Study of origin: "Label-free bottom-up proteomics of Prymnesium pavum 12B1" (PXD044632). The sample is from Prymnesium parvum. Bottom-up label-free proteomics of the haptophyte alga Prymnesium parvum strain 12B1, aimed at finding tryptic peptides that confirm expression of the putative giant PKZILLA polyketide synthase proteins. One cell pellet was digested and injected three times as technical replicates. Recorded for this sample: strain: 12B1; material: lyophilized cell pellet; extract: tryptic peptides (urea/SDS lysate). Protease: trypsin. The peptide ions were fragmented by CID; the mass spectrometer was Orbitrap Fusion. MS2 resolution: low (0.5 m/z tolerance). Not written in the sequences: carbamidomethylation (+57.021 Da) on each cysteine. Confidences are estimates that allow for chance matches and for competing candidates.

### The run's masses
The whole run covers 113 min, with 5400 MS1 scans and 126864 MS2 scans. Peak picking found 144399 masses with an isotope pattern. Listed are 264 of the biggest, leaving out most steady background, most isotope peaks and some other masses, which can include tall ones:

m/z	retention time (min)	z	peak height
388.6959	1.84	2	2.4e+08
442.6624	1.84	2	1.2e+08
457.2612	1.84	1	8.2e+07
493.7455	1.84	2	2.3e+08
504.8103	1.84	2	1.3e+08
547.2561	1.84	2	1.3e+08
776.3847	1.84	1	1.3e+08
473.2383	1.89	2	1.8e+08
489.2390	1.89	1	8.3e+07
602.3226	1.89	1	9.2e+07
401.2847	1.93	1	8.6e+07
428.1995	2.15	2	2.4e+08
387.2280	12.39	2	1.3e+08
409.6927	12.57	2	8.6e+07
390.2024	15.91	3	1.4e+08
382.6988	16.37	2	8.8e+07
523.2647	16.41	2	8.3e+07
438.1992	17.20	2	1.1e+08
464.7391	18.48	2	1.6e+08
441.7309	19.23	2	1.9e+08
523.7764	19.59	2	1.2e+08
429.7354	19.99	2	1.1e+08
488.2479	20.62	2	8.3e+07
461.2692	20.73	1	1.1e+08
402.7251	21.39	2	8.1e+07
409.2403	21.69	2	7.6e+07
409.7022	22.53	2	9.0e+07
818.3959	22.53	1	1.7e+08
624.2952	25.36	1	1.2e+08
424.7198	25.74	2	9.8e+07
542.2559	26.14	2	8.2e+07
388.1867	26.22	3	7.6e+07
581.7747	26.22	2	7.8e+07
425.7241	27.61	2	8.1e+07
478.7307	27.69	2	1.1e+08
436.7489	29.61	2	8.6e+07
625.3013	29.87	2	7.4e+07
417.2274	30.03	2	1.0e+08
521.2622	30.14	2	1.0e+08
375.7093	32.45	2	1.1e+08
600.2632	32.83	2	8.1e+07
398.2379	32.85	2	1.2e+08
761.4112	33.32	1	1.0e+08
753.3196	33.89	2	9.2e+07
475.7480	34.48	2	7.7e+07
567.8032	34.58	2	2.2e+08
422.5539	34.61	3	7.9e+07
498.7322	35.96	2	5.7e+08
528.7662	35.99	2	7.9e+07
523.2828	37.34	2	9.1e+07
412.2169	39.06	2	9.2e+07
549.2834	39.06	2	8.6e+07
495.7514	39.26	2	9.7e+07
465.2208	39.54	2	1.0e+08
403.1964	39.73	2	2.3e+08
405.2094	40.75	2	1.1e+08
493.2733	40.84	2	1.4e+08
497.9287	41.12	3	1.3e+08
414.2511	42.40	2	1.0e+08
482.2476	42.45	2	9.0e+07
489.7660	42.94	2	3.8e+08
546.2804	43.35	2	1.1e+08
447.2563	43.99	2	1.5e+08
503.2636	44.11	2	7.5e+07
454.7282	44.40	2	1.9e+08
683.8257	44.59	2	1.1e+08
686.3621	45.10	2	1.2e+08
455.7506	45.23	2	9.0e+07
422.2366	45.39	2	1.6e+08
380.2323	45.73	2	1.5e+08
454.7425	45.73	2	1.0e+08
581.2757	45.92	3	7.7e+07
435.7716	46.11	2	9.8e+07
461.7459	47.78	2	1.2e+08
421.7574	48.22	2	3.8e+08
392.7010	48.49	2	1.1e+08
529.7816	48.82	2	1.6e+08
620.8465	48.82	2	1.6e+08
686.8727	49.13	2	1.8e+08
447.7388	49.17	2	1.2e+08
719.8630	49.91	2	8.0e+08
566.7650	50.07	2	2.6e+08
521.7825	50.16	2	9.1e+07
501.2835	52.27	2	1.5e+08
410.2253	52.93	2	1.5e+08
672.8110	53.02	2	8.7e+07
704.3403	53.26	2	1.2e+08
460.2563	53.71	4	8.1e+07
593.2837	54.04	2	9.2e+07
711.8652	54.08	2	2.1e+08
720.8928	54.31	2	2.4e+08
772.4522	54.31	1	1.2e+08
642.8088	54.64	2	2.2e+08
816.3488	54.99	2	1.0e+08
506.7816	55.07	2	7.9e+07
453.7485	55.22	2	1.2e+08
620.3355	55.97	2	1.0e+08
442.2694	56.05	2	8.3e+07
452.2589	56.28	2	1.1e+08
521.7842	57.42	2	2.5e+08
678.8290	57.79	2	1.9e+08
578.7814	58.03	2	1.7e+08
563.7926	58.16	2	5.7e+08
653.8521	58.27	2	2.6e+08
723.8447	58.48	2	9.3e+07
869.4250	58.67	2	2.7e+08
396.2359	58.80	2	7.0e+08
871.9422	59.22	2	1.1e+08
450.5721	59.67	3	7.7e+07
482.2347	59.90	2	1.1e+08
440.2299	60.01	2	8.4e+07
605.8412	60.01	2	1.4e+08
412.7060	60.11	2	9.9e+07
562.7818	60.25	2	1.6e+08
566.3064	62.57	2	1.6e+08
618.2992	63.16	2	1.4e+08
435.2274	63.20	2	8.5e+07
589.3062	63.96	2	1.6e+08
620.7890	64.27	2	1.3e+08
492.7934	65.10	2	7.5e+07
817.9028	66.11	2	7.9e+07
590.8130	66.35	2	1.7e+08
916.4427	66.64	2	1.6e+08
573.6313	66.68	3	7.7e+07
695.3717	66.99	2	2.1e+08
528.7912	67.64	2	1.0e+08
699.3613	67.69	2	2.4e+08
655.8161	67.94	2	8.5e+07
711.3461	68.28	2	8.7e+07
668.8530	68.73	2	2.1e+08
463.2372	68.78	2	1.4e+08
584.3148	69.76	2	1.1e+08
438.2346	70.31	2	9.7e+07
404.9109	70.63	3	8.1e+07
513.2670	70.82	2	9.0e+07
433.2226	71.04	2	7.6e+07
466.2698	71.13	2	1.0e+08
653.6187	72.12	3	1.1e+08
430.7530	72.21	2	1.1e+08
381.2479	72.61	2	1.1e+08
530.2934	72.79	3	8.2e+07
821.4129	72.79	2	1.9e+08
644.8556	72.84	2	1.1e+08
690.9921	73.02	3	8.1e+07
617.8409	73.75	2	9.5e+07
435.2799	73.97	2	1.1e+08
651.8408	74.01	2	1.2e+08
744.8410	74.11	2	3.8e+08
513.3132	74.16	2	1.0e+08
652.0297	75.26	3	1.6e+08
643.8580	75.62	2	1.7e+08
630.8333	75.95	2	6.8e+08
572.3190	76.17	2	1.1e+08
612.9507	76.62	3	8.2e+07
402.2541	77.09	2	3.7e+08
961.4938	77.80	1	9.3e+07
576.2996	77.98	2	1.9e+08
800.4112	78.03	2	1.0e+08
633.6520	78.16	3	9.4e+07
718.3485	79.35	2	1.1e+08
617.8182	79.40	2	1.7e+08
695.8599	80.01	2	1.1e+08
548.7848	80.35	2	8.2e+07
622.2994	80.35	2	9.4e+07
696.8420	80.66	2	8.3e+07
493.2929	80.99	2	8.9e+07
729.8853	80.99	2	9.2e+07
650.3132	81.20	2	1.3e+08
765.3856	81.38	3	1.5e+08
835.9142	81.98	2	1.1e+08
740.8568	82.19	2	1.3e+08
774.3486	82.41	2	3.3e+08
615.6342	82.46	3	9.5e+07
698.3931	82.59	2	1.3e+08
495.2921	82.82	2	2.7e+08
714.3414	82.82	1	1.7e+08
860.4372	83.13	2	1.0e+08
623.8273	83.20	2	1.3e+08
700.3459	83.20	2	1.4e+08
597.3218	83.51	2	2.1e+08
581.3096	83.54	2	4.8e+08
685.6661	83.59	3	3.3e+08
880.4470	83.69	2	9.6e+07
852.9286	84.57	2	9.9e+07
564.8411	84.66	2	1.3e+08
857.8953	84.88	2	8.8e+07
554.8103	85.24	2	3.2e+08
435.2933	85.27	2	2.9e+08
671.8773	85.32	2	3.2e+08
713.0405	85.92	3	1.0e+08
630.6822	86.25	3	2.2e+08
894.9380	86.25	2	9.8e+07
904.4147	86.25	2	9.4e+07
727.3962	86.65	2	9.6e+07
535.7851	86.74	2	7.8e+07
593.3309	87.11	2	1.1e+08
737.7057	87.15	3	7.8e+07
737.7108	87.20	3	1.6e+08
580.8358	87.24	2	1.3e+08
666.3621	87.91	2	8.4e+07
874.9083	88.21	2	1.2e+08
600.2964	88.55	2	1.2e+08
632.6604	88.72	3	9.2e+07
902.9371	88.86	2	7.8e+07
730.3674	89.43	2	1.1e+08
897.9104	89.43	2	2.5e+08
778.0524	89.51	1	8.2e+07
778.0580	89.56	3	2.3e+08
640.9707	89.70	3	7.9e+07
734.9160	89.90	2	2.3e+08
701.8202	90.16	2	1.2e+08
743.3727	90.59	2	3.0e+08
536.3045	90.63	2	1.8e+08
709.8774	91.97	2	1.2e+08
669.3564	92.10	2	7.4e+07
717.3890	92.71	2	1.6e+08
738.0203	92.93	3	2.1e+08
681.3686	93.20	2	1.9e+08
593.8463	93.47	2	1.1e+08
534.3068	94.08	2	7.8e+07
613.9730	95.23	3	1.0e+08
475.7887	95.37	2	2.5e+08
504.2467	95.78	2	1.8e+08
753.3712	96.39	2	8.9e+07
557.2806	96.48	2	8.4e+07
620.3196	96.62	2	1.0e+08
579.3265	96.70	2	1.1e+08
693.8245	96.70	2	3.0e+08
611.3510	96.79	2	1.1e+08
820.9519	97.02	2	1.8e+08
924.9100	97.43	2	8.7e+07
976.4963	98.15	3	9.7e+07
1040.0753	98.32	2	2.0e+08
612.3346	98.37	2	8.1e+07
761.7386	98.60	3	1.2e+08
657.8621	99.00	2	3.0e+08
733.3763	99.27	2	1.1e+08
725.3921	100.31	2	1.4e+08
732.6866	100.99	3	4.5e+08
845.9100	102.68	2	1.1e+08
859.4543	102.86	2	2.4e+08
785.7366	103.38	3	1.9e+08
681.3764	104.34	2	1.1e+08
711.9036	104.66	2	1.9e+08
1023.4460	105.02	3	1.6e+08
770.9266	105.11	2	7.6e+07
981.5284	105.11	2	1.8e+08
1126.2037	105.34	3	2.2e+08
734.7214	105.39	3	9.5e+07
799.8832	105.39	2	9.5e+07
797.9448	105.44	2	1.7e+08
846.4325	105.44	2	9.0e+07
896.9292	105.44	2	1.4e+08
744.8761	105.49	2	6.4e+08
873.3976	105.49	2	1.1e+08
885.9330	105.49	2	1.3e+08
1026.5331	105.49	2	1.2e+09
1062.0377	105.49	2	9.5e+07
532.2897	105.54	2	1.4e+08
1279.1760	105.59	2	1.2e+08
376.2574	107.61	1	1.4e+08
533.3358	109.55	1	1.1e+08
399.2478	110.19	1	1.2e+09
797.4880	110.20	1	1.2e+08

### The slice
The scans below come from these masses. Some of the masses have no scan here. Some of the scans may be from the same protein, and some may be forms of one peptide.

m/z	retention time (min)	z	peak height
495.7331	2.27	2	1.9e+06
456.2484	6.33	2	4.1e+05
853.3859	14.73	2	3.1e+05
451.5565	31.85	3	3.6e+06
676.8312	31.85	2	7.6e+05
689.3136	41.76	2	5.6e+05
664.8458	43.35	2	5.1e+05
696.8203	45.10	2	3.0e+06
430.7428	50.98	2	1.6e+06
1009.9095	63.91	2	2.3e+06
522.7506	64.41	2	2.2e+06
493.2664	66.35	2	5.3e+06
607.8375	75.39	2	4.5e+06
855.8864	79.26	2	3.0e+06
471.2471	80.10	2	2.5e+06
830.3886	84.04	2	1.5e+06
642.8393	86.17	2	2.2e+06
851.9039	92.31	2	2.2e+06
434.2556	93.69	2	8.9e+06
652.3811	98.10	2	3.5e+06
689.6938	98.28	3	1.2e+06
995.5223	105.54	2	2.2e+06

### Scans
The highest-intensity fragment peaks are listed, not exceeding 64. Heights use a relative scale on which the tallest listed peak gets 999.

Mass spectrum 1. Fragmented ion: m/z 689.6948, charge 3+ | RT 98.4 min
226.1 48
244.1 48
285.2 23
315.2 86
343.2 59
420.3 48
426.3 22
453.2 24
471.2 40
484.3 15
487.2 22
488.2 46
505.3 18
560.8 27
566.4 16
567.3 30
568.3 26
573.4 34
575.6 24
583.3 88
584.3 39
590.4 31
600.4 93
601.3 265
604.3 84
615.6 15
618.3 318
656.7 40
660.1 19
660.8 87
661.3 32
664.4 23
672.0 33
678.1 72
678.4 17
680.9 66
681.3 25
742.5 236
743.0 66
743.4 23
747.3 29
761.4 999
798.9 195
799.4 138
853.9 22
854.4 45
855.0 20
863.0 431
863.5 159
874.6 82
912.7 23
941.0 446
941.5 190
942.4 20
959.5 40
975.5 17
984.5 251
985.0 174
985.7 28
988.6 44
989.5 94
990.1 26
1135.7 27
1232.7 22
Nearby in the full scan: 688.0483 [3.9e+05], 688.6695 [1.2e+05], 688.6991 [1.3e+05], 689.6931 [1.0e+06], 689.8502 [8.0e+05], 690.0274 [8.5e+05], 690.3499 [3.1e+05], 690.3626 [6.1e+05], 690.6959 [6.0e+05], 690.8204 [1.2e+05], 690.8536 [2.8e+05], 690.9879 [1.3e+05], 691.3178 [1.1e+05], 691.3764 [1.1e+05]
Matched peaks:
b3-H2O 226.1
b3 244.1
a4 315.2
b4 343.2
b5-H2O 453.2
b5 471.2
y9²⁺ 560.8
b6-NH3 567.3
y5 573.4
y10²⁺ 604.3
y11²⁺ or b12-H2O²⁺ 660.8
y12²⁺ 742.5
b7 747.3
y13²⁺ 798.9
y14²⁺ 863.0
y15²⁺ 912.7
y16²⁺ 941.0
y17²⁺ 984.5
Rank 1: VSGVQLYLSDFERPVTEK
Certainty: 99%
Other candidates: nothing close
Protein: Photosystem II reaction center Psb28 protein (AB1Y20_009280, A0AB34K588)

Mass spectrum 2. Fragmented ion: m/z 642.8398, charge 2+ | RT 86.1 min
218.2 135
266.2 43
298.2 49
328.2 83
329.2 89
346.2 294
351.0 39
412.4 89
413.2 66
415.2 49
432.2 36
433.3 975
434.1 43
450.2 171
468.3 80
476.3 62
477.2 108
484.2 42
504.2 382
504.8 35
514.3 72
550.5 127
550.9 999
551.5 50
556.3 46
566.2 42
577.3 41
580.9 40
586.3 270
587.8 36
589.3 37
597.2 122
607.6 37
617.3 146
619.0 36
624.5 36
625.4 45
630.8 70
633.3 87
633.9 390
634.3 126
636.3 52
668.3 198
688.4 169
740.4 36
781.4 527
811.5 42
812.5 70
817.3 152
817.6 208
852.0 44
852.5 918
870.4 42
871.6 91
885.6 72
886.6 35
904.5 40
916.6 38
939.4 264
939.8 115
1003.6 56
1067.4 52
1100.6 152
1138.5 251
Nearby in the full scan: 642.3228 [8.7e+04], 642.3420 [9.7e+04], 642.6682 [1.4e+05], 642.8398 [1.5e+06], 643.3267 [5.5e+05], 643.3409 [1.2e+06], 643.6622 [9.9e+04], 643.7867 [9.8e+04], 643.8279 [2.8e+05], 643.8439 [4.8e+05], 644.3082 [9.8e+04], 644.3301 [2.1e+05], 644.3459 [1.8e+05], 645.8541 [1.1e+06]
Matched peaks:
y2 218.2
y3-H2O 328.2
y3-NH3 329.2
y3 346.2
y4-H2O 415.2
y4 433.3
y4 isotope 434.1
b5-H2O 450.2
b5 468.3
y5 504.2
y11²⁺ 550.9
y12²⁺ 586.3
b6 597.2
y6 617.3
p-H2O²⁺ 633.9
b7 668.3
y7 688.4
b8 781.4
y8 817.6
b9 852.5
y9 916.6
b10 939.4
y10 1003.6
b11 1067.4
y11 1100.6
b12 1138.5
Rank 1: (ac)-AAPSVEALASQAK
Certainty: 99%
Other candidates: nothing close
Protein: Annexin (AB1Y20_019486, A0AB34JUP8)

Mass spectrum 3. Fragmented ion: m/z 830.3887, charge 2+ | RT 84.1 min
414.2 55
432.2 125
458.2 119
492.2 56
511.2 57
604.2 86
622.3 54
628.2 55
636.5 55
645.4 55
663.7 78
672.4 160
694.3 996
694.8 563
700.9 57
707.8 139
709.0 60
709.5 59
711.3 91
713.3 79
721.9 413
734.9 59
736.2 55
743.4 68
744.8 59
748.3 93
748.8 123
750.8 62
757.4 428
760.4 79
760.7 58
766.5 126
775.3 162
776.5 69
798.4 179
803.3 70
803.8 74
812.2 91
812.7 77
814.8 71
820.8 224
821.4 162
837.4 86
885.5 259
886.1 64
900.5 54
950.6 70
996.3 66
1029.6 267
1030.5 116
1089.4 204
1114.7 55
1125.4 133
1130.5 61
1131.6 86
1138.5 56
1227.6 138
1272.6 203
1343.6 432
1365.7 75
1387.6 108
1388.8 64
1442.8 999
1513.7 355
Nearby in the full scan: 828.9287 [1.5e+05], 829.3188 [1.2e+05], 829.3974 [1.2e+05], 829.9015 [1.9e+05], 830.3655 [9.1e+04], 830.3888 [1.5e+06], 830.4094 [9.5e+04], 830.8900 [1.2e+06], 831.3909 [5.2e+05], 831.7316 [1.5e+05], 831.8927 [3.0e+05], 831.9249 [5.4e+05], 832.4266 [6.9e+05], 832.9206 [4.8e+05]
Matched peaks:
b4-NH3 458.2
b6-NH3 628.2
b6 645.4
b12²⁺ 672.4
b13²⁺ 721.9
b14²⁺ 757.4
p-H2O²⁺ 821.4
b9 996.3
y10 1114.7
b10 1125.4
b11 1272.6
b12 1343.6
b13 1442.8
b14 1513.7
Rank 1: SNLCAVHVDEFAVAQ
Certainty: 99%
Other candidates: nothing close
Protein: Photosystem II reaction center Psb28 protein (AB1Y20_009280, A0AB34K588)

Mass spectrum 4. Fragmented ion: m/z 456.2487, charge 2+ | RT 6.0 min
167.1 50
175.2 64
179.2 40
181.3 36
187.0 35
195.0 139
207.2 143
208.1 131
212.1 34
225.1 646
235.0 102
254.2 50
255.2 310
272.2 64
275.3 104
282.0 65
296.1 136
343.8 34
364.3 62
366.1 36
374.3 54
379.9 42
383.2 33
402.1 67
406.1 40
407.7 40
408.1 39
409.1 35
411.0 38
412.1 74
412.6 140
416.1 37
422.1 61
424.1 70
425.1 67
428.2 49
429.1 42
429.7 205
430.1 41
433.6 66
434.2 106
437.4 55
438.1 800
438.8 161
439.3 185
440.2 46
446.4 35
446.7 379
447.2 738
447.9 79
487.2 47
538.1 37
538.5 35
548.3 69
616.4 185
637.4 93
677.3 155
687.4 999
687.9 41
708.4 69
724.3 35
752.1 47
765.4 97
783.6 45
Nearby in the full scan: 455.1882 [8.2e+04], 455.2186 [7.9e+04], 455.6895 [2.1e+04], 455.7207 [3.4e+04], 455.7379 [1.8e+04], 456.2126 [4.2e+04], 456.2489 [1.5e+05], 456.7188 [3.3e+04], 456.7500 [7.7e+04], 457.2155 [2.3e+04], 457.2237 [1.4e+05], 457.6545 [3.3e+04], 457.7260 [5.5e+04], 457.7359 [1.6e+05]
Matched peaks:
b2-H2O 207.2
b2 225.1
y3 275.3
b3 296.1
y4 374.3
y8²⁺ 412.6
p-H2O²⁺ 447.2
y6 616.4
b6 637.4
y7 687.4
b7 708.4
b8 765.4
Rank 1: SHAEIVAGK
Certainty: 99%
Other candidates: nothing close
Protein: Annexin (AB1Y20_019486, A0AB34JUP8)

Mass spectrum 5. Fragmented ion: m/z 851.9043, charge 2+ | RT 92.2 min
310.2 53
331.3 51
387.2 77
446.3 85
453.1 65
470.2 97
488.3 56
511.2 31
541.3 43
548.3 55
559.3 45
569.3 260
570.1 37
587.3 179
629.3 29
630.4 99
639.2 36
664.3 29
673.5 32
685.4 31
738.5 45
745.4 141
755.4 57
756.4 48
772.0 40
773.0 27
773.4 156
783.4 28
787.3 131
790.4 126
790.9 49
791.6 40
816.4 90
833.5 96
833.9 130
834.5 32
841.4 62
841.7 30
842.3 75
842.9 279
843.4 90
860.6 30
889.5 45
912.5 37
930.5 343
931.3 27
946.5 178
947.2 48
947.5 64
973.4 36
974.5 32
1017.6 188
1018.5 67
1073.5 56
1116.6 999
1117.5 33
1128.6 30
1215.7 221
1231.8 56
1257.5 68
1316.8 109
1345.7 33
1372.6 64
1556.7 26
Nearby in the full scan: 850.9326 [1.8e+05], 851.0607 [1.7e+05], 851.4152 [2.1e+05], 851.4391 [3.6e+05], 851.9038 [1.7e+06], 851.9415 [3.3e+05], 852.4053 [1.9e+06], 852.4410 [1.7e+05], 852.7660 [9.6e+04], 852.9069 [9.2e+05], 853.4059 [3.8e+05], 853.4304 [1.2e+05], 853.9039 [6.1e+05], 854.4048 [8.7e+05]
Matched peaks:
y3 331.3
b3 387.2
y4 446.3
b4-H2O 470.2
b4 488.3
b5-H2O 569.3
b5-H2O isotope 570.1
b5 587.3
y6 630.4
y7 or a6 745.4
b6-H2O 755.4
y14²⁺ 772.0
b6 773.4
y8 816.4
p-H2O²⁺ 842.9
y9-H2O 912.5
y9 930.5
y9 isotope 931.3
b9 1073.5
y10 1116.6
y10 isotope 1117.5
y11 1215.7
b11 1257.5
y12 1316.8
b12 1372.6
b14 1556.7
Rank 1: CPETVWNADAIDLAK
Certainty: 99%
Other candidates: nothing close
Protein: TauD/TfdA-like domain-containing protein (AB1Y20_009314, A0AB34K0D8)

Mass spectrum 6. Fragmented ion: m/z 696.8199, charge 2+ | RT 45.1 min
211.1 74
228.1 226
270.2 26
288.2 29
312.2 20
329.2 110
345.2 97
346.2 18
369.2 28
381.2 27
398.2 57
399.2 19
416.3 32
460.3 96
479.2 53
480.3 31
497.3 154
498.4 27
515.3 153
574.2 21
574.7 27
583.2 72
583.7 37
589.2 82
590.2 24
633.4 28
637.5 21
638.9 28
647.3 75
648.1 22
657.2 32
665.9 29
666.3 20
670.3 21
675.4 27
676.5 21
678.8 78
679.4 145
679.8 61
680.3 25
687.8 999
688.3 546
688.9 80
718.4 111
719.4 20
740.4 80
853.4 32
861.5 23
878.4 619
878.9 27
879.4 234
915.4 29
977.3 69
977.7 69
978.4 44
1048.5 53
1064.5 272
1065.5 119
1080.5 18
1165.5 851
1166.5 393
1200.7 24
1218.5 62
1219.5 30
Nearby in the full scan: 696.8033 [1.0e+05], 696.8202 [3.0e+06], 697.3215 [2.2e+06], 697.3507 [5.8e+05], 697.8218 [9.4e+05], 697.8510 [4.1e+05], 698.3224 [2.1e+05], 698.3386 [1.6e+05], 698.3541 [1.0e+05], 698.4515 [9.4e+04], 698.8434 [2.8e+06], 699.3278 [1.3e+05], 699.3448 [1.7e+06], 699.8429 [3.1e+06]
Matched peaks:
b2-NH3 211.1
b2 228.1
y2-H2O 270.2
y2 288.2
b3-NH3 312.2
b3 329.2
y3 345.2
b4-H2O 398.2
b4-NH3 399.2
b4 416.3
y4 460.3
b5-H2O 497.3
b5 515.3
y10²⁺ 583.2
y5 589.2
y5 isotope 590.2
b6 675.4
p-H2O²⁺ 687.8
y6 718.4
y6 isotope 719.4
y7 878.4
b8-H2O 915.4
b9 1048.5
y9 1064.5
y9 isotope 1065.5
y10 1165.5
y10 isotope 1166.5
b11 1218.5
b11 isotope 1219.5
Rank 1: VQTSVCEEDGLR
Certainty: 99%
Other candidates: nothing close
Protein: Phosphoribosyltransferase domain-containing protein (AB1Y20_004650, A0AB34IZE1)

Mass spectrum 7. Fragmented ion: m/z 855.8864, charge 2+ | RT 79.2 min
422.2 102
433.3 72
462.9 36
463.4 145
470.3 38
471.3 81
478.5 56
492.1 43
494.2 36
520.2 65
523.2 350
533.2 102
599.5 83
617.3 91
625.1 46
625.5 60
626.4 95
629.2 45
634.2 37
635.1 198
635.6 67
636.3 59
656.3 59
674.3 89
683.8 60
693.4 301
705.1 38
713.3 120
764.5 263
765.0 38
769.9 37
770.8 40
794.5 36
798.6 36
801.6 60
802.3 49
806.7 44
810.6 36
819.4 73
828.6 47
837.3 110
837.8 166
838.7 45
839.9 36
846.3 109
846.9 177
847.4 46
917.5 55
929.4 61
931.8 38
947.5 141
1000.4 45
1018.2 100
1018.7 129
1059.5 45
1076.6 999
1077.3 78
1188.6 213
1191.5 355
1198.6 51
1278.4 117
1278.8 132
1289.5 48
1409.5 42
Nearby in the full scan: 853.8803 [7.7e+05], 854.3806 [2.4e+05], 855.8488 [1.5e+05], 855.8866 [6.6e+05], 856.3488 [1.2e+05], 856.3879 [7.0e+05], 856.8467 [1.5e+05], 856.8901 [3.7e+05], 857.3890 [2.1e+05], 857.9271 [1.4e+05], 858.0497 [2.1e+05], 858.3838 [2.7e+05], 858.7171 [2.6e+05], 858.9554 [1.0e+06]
Matched peaks:
y3 422.2
b4 433.3
b5 520.2
y4 523.2
b6-H2O 617.3
b6 635.1
y6 693.4
y13²⁺ 713.3
y7 764.5
y14²⁺ 769.9
b8 819.4
p-H2O²⁺ 846.9
b9-H2O 929.4
b9 947.5
b10-H2O 1000.4
b10 1018.7
y10-NH3 1059.5
y10 1076.6
b12 1188.6
y11 1191.5
y12 1278.8
b13 1289.5
Rank 1: GDIFSDPSQAGLTCSR
Certainty: 99%
Other candidates: nothing close
Protein: Photosystem II reaction center Psb28 protein (AB1Y20_009280, A0AB34K588)

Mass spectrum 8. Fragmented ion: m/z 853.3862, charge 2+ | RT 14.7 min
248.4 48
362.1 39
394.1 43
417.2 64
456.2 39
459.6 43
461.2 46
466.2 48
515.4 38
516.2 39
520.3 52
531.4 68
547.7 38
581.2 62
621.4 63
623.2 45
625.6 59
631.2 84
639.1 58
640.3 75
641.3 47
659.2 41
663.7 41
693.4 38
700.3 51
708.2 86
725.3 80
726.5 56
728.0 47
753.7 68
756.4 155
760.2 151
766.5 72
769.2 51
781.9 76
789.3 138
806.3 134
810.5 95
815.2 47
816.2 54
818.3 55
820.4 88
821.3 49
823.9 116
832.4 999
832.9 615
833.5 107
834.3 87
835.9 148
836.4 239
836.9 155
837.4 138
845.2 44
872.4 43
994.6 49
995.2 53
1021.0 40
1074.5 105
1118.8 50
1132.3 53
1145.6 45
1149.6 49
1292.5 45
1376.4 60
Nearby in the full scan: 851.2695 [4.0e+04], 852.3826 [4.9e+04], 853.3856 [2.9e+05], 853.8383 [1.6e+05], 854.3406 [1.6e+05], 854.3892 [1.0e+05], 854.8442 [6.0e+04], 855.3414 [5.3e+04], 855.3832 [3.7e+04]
Matched peaks: none made
Rank 1: no confident match

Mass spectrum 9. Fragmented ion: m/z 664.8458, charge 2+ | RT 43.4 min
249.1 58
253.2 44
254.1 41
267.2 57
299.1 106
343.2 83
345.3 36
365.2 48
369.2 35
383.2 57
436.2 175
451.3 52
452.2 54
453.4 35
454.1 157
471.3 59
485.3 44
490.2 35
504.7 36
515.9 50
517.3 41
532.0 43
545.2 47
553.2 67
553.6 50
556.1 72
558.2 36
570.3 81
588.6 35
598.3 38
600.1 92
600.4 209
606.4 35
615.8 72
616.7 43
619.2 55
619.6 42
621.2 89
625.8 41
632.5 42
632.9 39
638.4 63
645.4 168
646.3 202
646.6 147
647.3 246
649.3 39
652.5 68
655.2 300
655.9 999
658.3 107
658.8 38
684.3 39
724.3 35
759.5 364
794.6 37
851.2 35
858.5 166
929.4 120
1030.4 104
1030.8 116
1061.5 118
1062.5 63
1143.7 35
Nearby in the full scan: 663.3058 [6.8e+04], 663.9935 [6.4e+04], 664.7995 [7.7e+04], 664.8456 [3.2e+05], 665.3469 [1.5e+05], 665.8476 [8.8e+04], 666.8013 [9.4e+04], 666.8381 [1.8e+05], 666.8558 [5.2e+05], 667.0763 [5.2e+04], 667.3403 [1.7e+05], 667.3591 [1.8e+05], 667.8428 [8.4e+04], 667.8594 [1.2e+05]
Matched peaks:
b3 299.1
y3 345.3
b4-NH3 383.2
b5-NH3 454.1
b5 471.3
y10²⁺ 515.9
b6-NH3 553.2
b6 570.3
y6 645.4
p-H2O²⁺ 655.9
b7 684.3
b8-NH3 724.3
y7 759.5
y8 858.5
y9 929.4
y10 1030.8
y11 1143.7
Rank 1: QGITAVNGNEVAR
Certainty: 99%
Other candidates: nothing close
Protein: mitogen-activated protein kinase kinase (AB1Y20_016634, A0AB34IB97)

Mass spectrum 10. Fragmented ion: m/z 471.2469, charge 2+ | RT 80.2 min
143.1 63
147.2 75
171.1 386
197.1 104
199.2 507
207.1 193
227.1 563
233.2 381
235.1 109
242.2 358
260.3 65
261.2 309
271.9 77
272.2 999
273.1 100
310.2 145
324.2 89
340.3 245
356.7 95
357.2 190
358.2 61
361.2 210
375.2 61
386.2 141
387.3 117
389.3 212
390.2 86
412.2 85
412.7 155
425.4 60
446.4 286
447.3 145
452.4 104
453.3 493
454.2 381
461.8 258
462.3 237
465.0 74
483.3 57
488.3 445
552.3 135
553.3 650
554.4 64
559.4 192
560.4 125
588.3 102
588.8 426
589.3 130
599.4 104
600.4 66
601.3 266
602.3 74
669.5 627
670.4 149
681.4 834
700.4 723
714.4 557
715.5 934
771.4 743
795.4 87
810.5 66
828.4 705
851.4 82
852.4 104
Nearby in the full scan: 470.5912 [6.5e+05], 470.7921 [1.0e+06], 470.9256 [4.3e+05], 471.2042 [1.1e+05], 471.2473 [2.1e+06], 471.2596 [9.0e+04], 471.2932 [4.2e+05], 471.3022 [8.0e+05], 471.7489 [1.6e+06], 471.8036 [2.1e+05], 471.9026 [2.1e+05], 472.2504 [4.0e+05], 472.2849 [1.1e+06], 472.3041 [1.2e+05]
Matched peaks:
a2 143.1
y1 147.2
b2 171.1
b3 242.2
a4 361.2
y6²⁺ 386.2
b4 389.3
p-H2O²⁺ 462.3
b5 488.3
y4 553.3
y4 isotope 554.4
y5 700.4
y6 771.4
b7 795.4
y7-H2O 810.5
y7 828.4
Rank 1: LGAFVCFK
Certainty: 99%
Other candidates: nothing close
Protein: TauD/TfdA-like domain-containing protein (AB1Y20_009314, A0AB34K0D8)

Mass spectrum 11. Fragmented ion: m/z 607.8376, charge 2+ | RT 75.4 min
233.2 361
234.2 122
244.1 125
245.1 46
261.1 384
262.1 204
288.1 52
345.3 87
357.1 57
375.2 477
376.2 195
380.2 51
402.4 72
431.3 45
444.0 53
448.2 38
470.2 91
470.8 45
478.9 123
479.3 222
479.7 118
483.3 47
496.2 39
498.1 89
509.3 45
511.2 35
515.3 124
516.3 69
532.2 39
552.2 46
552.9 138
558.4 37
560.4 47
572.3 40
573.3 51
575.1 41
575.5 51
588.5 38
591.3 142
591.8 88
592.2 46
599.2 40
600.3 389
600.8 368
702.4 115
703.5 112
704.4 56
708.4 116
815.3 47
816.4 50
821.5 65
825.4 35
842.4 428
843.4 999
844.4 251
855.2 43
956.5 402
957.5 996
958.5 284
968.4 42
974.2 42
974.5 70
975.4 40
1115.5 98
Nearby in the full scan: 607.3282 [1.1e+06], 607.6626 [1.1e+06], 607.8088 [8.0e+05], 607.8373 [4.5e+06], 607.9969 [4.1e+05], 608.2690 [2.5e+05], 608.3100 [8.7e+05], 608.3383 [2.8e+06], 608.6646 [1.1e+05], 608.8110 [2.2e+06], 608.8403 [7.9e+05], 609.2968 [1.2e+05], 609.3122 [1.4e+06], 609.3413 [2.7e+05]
Matched peaks: none made
Rank 1: no peptide assigned

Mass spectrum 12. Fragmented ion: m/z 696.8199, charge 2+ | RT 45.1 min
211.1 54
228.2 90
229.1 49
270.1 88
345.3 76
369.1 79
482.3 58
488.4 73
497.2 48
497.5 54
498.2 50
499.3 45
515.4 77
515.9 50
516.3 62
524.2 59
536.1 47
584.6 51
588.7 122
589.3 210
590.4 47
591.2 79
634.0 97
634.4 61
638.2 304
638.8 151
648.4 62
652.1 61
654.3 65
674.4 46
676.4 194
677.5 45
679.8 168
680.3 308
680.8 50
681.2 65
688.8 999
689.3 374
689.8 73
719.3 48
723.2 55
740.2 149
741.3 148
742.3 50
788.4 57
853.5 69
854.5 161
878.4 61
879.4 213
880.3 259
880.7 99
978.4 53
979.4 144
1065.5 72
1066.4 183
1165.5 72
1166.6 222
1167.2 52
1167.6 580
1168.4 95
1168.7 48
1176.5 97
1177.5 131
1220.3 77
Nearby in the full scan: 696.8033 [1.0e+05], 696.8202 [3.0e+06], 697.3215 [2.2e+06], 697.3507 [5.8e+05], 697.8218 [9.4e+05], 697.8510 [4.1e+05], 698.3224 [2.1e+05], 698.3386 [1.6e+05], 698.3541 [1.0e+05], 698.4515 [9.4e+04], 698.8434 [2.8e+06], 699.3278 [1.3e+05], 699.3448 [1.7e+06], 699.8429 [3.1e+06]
Same precursor as scan 6 and at about the same time. Recurring here: that scan's b2, b5, y3, y5, y7 and y10.
Matched peaks:
b2-NH3 211.1
b2 228.2
y2-H2O 270.1
y3 345.3
b5-H2O 497.2
b5-NH3 498.2
b5 515.4
y5 589.3
y5 isotope 590.4
y11-H2O²⁺ 638.2
p-NH3²⁺ 688.8
y7 878.4
y10 1165.5
Rank 1: VQTSVCEEDGLR
Certainty: 90%
Other candidates: nothing close
Protein: Phosphoribosyltransferase domain-containing protein (AB1Y20_004650, A0AB34IZE1)

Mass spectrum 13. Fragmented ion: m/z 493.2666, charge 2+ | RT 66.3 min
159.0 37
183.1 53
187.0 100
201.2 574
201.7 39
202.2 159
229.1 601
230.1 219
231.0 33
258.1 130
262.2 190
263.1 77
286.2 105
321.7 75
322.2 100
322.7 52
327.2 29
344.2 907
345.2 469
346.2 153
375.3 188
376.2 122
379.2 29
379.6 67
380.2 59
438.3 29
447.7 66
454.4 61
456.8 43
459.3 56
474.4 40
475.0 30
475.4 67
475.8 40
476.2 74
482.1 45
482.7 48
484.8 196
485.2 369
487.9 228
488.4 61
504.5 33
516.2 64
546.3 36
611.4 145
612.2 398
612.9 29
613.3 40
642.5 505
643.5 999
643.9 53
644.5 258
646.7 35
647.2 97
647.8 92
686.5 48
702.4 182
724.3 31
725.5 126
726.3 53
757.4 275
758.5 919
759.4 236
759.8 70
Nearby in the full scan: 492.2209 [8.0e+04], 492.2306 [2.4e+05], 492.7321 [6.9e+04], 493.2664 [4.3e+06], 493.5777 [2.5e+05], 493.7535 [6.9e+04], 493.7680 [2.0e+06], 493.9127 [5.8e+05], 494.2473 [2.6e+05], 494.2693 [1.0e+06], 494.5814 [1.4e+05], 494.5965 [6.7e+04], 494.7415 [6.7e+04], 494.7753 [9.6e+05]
Matched peaks:
a2 201.2
b2 229.1
y2 262.2
y6²⁺ 322.2
b3 344.2
y3 375.3
y4 474.4
p-NH3²⁺ 485.2
b6 611.4
y6 642.5
b7 724.3
y7 757.4
Rank 1: DLDPAVLSR
Certainty: 95%
Other candidates: nothing close
Protein: TauD/TfdA-like domain-containing protein (AB1Y20_009314, A0AB34K0D8)

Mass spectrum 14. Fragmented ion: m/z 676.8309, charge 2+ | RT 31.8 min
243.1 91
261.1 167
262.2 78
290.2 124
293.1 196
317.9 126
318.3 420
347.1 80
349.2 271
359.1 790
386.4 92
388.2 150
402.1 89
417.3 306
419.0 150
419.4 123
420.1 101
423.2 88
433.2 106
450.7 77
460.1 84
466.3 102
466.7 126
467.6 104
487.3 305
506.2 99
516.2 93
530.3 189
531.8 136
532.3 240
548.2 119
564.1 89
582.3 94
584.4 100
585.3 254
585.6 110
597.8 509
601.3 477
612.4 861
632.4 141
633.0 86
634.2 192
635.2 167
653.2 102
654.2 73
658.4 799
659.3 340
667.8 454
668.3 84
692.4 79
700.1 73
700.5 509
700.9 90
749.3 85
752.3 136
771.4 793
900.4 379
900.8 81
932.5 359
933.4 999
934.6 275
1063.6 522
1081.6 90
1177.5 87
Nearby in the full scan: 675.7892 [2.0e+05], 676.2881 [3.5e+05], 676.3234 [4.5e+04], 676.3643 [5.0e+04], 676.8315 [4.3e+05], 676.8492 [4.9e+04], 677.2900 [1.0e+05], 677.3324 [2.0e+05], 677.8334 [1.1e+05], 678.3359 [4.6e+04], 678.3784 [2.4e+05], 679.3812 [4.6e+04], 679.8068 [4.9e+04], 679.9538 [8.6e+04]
Matched peaks:
b3 290.2
y3 359.1
y7²⁺ 386.4
y8²⁺ 450.7
y4 487.3
y9²⁺ 532.3
b5 582.3
y10²⁺ 597.8
y5 601.3
b6 653.2
p-H2O²⁺ 667.8
y6 700.5
b7 752.3
y7 771.4
y8 900.4
y9 1063.6
Rank 1: SAMYEAVNKPSR
Certainty: 99%
Other candidates: nothing close
Protein: TauD/TfdA-like domain-containing protein (AB1Y20_009314, A0AB34K0D8)

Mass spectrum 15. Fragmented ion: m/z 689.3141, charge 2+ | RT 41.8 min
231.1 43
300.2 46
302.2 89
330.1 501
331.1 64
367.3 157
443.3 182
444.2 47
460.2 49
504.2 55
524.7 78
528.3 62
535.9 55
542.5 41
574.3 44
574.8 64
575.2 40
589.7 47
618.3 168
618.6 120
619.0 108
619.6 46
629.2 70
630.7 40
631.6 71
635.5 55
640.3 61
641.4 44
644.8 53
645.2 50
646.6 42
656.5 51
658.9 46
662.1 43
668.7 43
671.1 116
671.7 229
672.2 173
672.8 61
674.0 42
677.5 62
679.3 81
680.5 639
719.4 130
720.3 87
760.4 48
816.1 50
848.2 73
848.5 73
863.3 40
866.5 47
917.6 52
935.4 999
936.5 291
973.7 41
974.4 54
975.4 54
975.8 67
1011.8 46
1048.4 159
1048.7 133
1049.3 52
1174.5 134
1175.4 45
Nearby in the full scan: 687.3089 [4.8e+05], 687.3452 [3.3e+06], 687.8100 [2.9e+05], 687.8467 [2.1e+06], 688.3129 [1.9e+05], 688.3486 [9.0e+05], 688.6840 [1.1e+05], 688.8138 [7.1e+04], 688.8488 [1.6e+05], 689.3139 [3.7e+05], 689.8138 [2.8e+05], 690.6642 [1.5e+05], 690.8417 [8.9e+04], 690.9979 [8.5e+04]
Matched peaks:
b2 231.1
a3 302.2
b3 330.1
y3 367.3
b4 443.3
b4 isotope 444.2
y4 504.2
y11²⁺ 574.3
y6 618.3
p-H2O²⁺ 680.5
y7 719.4
b7 760.4
y8 848.5
y9-H2O 917.6
y9 935.4
y9 isotope 936.5
y10 1048.4
b11 1174.5
b11 isotope 1175.4
Rank 1: DDVISETGGHYGK
Certainty: 99%
Other candidates: nothing close
Protein: Annexin (AB1Y20_019486, A0AB34JUP8)

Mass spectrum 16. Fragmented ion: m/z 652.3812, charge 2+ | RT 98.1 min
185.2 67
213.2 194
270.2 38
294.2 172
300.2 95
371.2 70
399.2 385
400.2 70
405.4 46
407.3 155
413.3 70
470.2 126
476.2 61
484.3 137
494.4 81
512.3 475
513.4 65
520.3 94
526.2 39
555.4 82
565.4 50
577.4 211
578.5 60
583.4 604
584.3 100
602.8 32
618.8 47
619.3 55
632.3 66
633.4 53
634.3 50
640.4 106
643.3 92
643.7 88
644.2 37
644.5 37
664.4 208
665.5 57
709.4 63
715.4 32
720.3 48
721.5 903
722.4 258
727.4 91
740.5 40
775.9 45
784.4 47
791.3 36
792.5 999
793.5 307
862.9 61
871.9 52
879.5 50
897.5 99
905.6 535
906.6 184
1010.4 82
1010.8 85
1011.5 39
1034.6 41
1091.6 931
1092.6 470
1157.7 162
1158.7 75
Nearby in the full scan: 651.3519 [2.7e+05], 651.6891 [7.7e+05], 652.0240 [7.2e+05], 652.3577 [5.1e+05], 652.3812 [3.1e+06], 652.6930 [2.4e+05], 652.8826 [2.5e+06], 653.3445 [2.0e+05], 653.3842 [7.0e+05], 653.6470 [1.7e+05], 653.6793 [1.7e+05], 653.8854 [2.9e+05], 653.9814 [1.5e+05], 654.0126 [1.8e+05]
Matched peaks:
a2 185.2
b2 213.2
b3 270.2
y2 294.2
a4 371.2
b4 399.2
b4 isotope 400.2
y3 407.3
a5 484.3
b5-H2O 494.4
b5 512.3
b5 isotope 513.4
y4 520.3
a6 555.4
b6-H2O 565.4
y5 577.4
y5 isotope 578.5
b6 583.4
b6 isotope 584.3
b7 640.4
p-H2O²⁺ 643.3
y6 664.4
y6 isotope 665.5
b8-H2O 709.4
y7 721.5
y7 isotope 722.4
b8 727.4
b9 784.4
y8 792.5
y8 isotope 793.5
b10-H2O 879.5
b10 897.5
y9 905.6
y9 isotope 906.6
b11 1010.8
y10 1034.6
y11 1091.6
y11 isotope 1092.6
b12 1157.7
b12 isotope 1158.7
Rank 1: VIGEIAGSGLLFK
Certainty: 99%
Other candidates: nothing close
Protein: Photosystem II reaction center Psb28 protein (AB1Y20_009280, A0AB34K588)

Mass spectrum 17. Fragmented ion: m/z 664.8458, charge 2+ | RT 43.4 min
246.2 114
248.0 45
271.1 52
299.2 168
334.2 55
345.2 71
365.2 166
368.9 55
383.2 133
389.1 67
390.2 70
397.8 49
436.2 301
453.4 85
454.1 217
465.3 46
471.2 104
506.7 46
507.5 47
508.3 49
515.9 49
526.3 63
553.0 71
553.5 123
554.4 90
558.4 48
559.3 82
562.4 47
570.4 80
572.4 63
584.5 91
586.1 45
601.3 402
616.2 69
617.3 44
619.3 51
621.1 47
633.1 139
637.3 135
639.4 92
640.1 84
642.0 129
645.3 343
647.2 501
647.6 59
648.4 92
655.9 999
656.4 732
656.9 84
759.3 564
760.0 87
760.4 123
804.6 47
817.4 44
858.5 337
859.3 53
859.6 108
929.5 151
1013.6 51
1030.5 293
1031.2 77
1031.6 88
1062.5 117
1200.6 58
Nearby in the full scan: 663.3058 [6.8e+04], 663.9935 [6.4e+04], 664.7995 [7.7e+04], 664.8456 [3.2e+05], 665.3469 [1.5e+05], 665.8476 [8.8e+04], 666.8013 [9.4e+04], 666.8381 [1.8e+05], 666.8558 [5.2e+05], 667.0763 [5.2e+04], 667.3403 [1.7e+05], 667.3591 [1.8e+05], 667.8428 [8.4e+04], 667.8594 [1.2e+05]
Same precursor as scan 9 and at about the same time. Shared peaks include that scan's b6, y3, y6, y7, y8, y9, y10 and y10²⁺.
Matched peaks:
y2 246.2
b3 299.2
y3 345.2
b4-NH3 383.2
b5-H2O 453.4
b5-NH3 454.1
y9²⁺ 465.3
b5 471.2
y10²⁺ 515.9
b6 570.4
y11²⁺ 572.4
y12²⁺ 601.3
y6 645.3
p-H2O²⁺ 655.9
y7 759.3
y8 858.5
y9 929.5
y10 1030.5
y12 1200.6
Rank 1: QGITAVNGNEVAR
Certainty: 99%
Other candidates: nothing close
Protein: mitogen-activated protein kinase kinase (AB1Y20_016634, A0AB34IB97)

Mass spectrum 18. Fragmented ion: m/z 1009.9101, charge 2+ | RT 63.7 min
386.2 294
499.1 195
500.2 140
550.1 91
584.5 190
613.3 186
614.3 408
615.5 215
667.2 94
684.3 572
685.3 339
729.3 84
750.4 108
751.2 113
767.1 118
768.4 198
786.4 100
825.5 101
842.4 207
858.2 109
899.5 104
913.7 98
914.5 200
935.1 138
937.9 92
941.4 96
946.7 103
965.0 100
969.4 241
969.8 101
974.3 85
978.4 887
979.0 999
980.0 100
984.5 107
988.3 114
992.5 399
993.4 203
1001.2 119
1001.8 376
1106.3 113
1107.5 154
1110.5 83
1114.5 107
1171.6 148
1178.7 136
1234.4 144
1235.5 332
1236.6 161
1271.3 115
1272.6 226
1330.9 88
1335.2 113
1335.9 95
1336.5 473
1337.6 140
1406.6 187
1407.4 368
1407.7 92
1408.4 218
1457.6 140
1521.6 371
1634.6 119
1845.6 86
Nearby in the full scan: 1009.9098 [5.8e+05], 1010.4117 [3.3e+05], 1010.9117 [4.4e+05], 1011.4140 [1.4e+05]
Matched peaks: none made
Rank 1: not identified

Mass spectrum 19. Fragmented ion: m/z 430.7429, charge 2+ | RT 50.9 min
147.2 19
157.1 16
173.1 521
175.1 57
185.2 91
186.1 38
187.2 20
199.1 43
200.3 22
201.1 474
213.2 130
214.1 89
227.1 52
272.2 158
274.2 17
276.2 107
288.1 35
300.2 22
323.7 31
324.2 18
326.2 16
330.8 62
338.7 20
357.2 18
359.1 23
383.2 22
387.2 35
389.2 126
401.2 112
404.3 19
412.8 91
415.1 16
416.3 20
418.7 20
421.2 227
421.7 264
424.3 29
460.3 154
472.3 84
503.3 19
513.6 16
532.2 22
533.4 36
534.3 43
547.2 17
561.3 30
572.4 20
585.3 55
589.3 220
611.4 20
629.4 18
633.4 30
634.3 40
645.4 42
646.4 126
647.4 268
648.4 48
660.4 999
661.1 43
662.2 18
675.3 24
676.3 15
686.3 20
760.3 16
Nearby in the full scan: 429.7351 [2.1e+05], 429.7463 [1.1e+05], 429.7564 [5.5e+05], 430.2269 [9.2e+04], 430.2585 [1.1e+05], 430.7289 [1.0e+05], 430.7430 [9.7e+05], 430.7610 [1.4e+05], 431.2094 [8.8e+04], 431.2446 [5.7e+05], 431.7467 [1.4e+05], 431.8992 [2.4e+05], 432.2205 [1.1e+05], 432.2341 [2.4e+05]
Matched peaks:
a2 173.1
y1 175.1
b2 201.1
b3 272.2
y2 276.2
y6²⁺ 330.8
b4-H2O 383.2
y7²⁺ 387.2
y3 389.2
b4 401.2
p-H2O²⁺ 421.7
y4 460.3
b5 472.3
b6 585.3
y5 589.3
y6 660.4
Rank 1: SLAEALTR
Certainty: 99%
Other candidates: nothing close
Protein: Annexin (AB1Y20_019486, A0AB34JUP8)

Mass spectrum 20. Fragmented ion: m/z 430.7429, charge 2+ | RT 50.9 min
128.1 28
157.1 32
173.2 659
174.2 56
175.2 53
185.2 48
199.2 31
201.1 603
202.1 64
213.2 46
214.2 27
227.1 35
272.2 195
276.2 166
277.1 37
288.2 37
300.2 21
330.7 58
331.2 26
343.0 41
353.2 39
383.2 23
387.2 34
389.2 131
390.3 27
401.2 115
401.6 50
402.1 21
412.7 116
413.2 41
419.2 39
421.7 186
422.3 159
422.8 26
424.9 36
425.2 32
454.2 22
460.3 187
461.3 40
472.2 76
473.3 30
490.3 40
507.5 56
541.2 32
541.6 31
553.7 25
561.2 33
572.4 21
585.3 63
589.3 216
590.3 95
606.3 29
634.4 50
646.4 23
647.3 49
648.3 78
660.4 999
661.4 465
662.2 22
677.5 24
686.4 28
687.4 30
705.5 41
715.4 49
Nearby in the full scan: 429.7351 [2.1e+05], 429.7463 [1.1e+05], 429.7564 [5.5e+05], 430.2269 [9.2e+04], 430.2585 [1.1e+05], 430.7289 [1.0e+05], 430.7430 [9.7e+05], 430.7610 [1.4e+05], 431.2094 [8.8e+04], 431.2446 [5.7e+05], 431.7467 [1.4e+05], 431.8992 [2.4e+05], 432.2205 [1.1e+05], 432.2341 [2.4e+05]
Same precursor as scan 19 and at about the same time. Recurring here: that scan's b5, b6, y1, y2, y3, y4, y5 and y6.
Matched peaks:
y1-H2O 157.1
a2 173.2
y1 175.2
b2 201.1
b3 272.2
y2 276.2
b4-H2O 383.2
y3 389.2
y3 isotope 390.3
b4 401.2
p-H2O²⁺ 421.7
y4 460.3
y4 isotope 461.3
b5 472.2
b5 isotope 473.3
b6 585.3
y5 589.3
y5 isotope 590.3
y6 660.4
y6 isotope 661.4
b7 686.4
Rank 1: SLAEALTR
Certainty: 99%
Other candidates: nothing close
Protein: Annexin (AB1Y20_019486, A0AB34JUP8)

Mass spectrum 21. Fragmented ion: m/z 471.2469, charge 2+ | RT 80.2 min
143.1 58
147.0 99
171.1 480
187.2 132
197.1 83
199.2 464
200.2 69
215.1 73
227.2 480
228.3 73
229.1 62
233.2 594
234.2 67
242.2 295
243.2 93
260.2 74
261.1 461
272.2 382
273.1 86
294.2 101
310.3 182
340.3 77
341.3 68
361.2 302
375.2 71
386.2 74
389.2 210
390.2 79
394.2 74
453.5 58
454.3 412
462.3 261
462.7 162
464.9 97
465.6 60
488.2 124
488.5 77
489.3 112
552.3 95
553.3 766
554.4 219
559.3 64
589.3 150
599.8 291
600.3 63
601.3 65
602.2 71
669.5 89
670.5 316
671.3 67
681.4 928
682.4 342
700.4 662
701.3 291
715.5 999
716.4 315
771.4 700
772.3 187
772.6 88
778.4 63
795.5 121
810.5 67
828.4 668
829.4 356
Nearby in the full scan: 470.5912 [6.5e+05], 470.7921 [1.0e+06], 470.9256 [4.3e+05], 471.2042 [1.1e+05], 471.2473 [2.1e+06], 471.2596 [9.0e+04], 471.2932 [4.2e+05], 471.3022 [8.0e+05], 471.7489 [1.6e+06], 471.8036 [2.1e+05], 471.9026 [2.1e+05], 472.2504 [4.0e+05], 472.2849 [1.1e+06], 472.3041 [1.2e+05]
The same precursor as scan 10 and at about the same time. Shared peaks include that scan's b5, b7, y1, y4, y5, y6, y6²⁺ and y7.
Matched peaks:
a2 143.1
y1 147.0
b2 171.1
b3 242.2
y2 294.2
y6²⁺ 386.2
b4 389.2
y3 454.3
p-H2O²⁺ 462.3
b5 488.2
y4 553.3
y4 isotope 554.4
y5 700.4
y5 isotope 701.3
y6 771.4
y6 isotope 772.3
b7-NH3 778.4
b7 795.5
y7 828.4
y7 isotope 829.4
Rank 1: LGAFVCFK
Certainty: 99%
Other candidates: nothing close
Protein: TauD/TfdA-like domain-containing protein (AB1Y20_009314, A0AB34K0D8)

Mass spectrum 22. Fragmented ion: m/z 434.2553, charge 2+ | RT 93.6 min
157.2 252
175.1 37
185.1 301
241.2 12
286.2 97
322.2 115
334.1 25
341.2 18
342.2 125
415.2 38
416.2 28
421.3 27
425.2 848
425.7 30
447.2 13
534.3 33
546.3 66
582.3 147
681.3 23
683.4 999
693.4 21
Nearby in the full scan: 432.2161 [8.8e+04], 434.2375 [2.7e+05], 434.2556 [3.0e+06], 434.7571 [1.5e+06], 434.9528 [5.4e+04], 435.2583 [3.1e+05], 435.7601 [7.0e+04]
Matched peaks:
a2 157.2
y1 175.1
b2 185.1
b3 286.2
y2 322.2
y5²⁺ 342.2
b4-H2O 415.2
p-H2O²⁺ 425.2
b5 546.3
y4 582.3
y5 683.4
b6 693.4
Rank 1: AITFLFR
Certainty: 70%
Other candidates: nothing close
Protein: Uncharacterized protein (AB1Y20_020295, A0AB34JX68), if the peptide is right

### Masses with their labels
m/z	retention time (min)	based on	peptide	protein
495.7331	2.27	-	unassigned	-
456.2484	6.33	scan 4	SHAEIVAGK	Annexin (A0AB34JUP8)
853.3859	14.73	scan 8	unassigned	-
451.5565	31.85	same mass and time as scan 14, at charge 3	SAMYEAVNKPSR	TauD/TfdA-like domain-containing protein (A0AB34K0D8)
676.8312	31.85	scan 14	SAMYEAVNKPSR	TauD/TfdA-like domain-containing protein (A0AB34K0D8)
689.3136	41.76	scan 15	DDVISETGGHYGK	Annexin (A0AB34JUP8)
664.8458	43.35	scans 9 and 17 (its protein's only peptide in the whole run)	QGITAVNGNEVAR	mitogen-activated protein kinase kinase (A0AB34IB97) (rests on one peptide)
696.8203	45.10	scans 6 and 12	VQTSVCEEDGLR	Phosphoribosyltransferase domain-containing protein (A0AB34IZE1)
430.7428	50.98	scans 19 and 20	SLAEALTR	Annexin (A0AB34JUP8)
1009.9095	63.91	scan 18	unassigned	-
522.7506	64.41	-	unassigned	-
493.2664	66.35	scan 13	DLDPAVLSR	TauD/TfdA-like domain-containing protein (A0AB34K0D8)
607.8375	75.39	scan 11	unassigned	-
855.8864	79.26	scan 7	GDIFSDPSQAGLTCSR	Photosystem II reaction center Psb28 protein (A0AB34K588)
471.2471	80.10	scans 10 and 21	LGAFVCFK	TauD/TfdA-like domain-containing protein (A0AB34K0D8)
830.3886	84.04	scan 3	SNLCAVHVDEFAVAQ	Photosystem II reaction center Psb28 protein (A0AB34K588)
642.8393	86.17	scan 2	(ac)-AAPSVEALASQAK	Annexin (A0AB34JUP8)
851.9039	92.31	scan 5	CPETVWNADAIDLAK	TauD/TfdA-like domain-containing protein (A0AB34K0D8)
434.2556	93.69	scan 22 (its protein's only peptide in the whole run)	AITFLFR (uncertain)	Uncharacterized protein (A0AB34JX68), if the peptide is right (rests on one peptide)
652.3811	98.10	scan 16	VIGEIAGSGLLFK	Photosystem II reaction center Psb28 protein (A0AB34K588)
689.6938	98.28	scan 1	VSGVQLYLSDFERPVTEK	Photosystem II reaction center Psb28 protein (A0AB34K588)
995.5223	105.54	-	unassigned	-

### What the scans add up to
- Scans 1, 3, 7 and 16: 4 peptides of Photosystem II reaction center Psb28 protein (AB1Y20_009280, A0AB34K588). These scans cover residues 64-76, 89-106, 110-125 and 192-206 of its 206 residues.
- Scans 2, 4, 15, 19 and 20: 4 peptides of Annexin (AB1Y20_019486, A0AB34JUP8). These scans cover residues 2-14, 107-119, 158-166 and 266-273 of its 820 residues.
- Scans 5, 10, 13, 14 and 21: 4 peptides of TauD/TfdA-like domain-containing protein (AB1Y20_009314, A0AB34K0D8). These scans cover residues 64-78, 166-177, 196-203 and 222-230 of its 408 residues.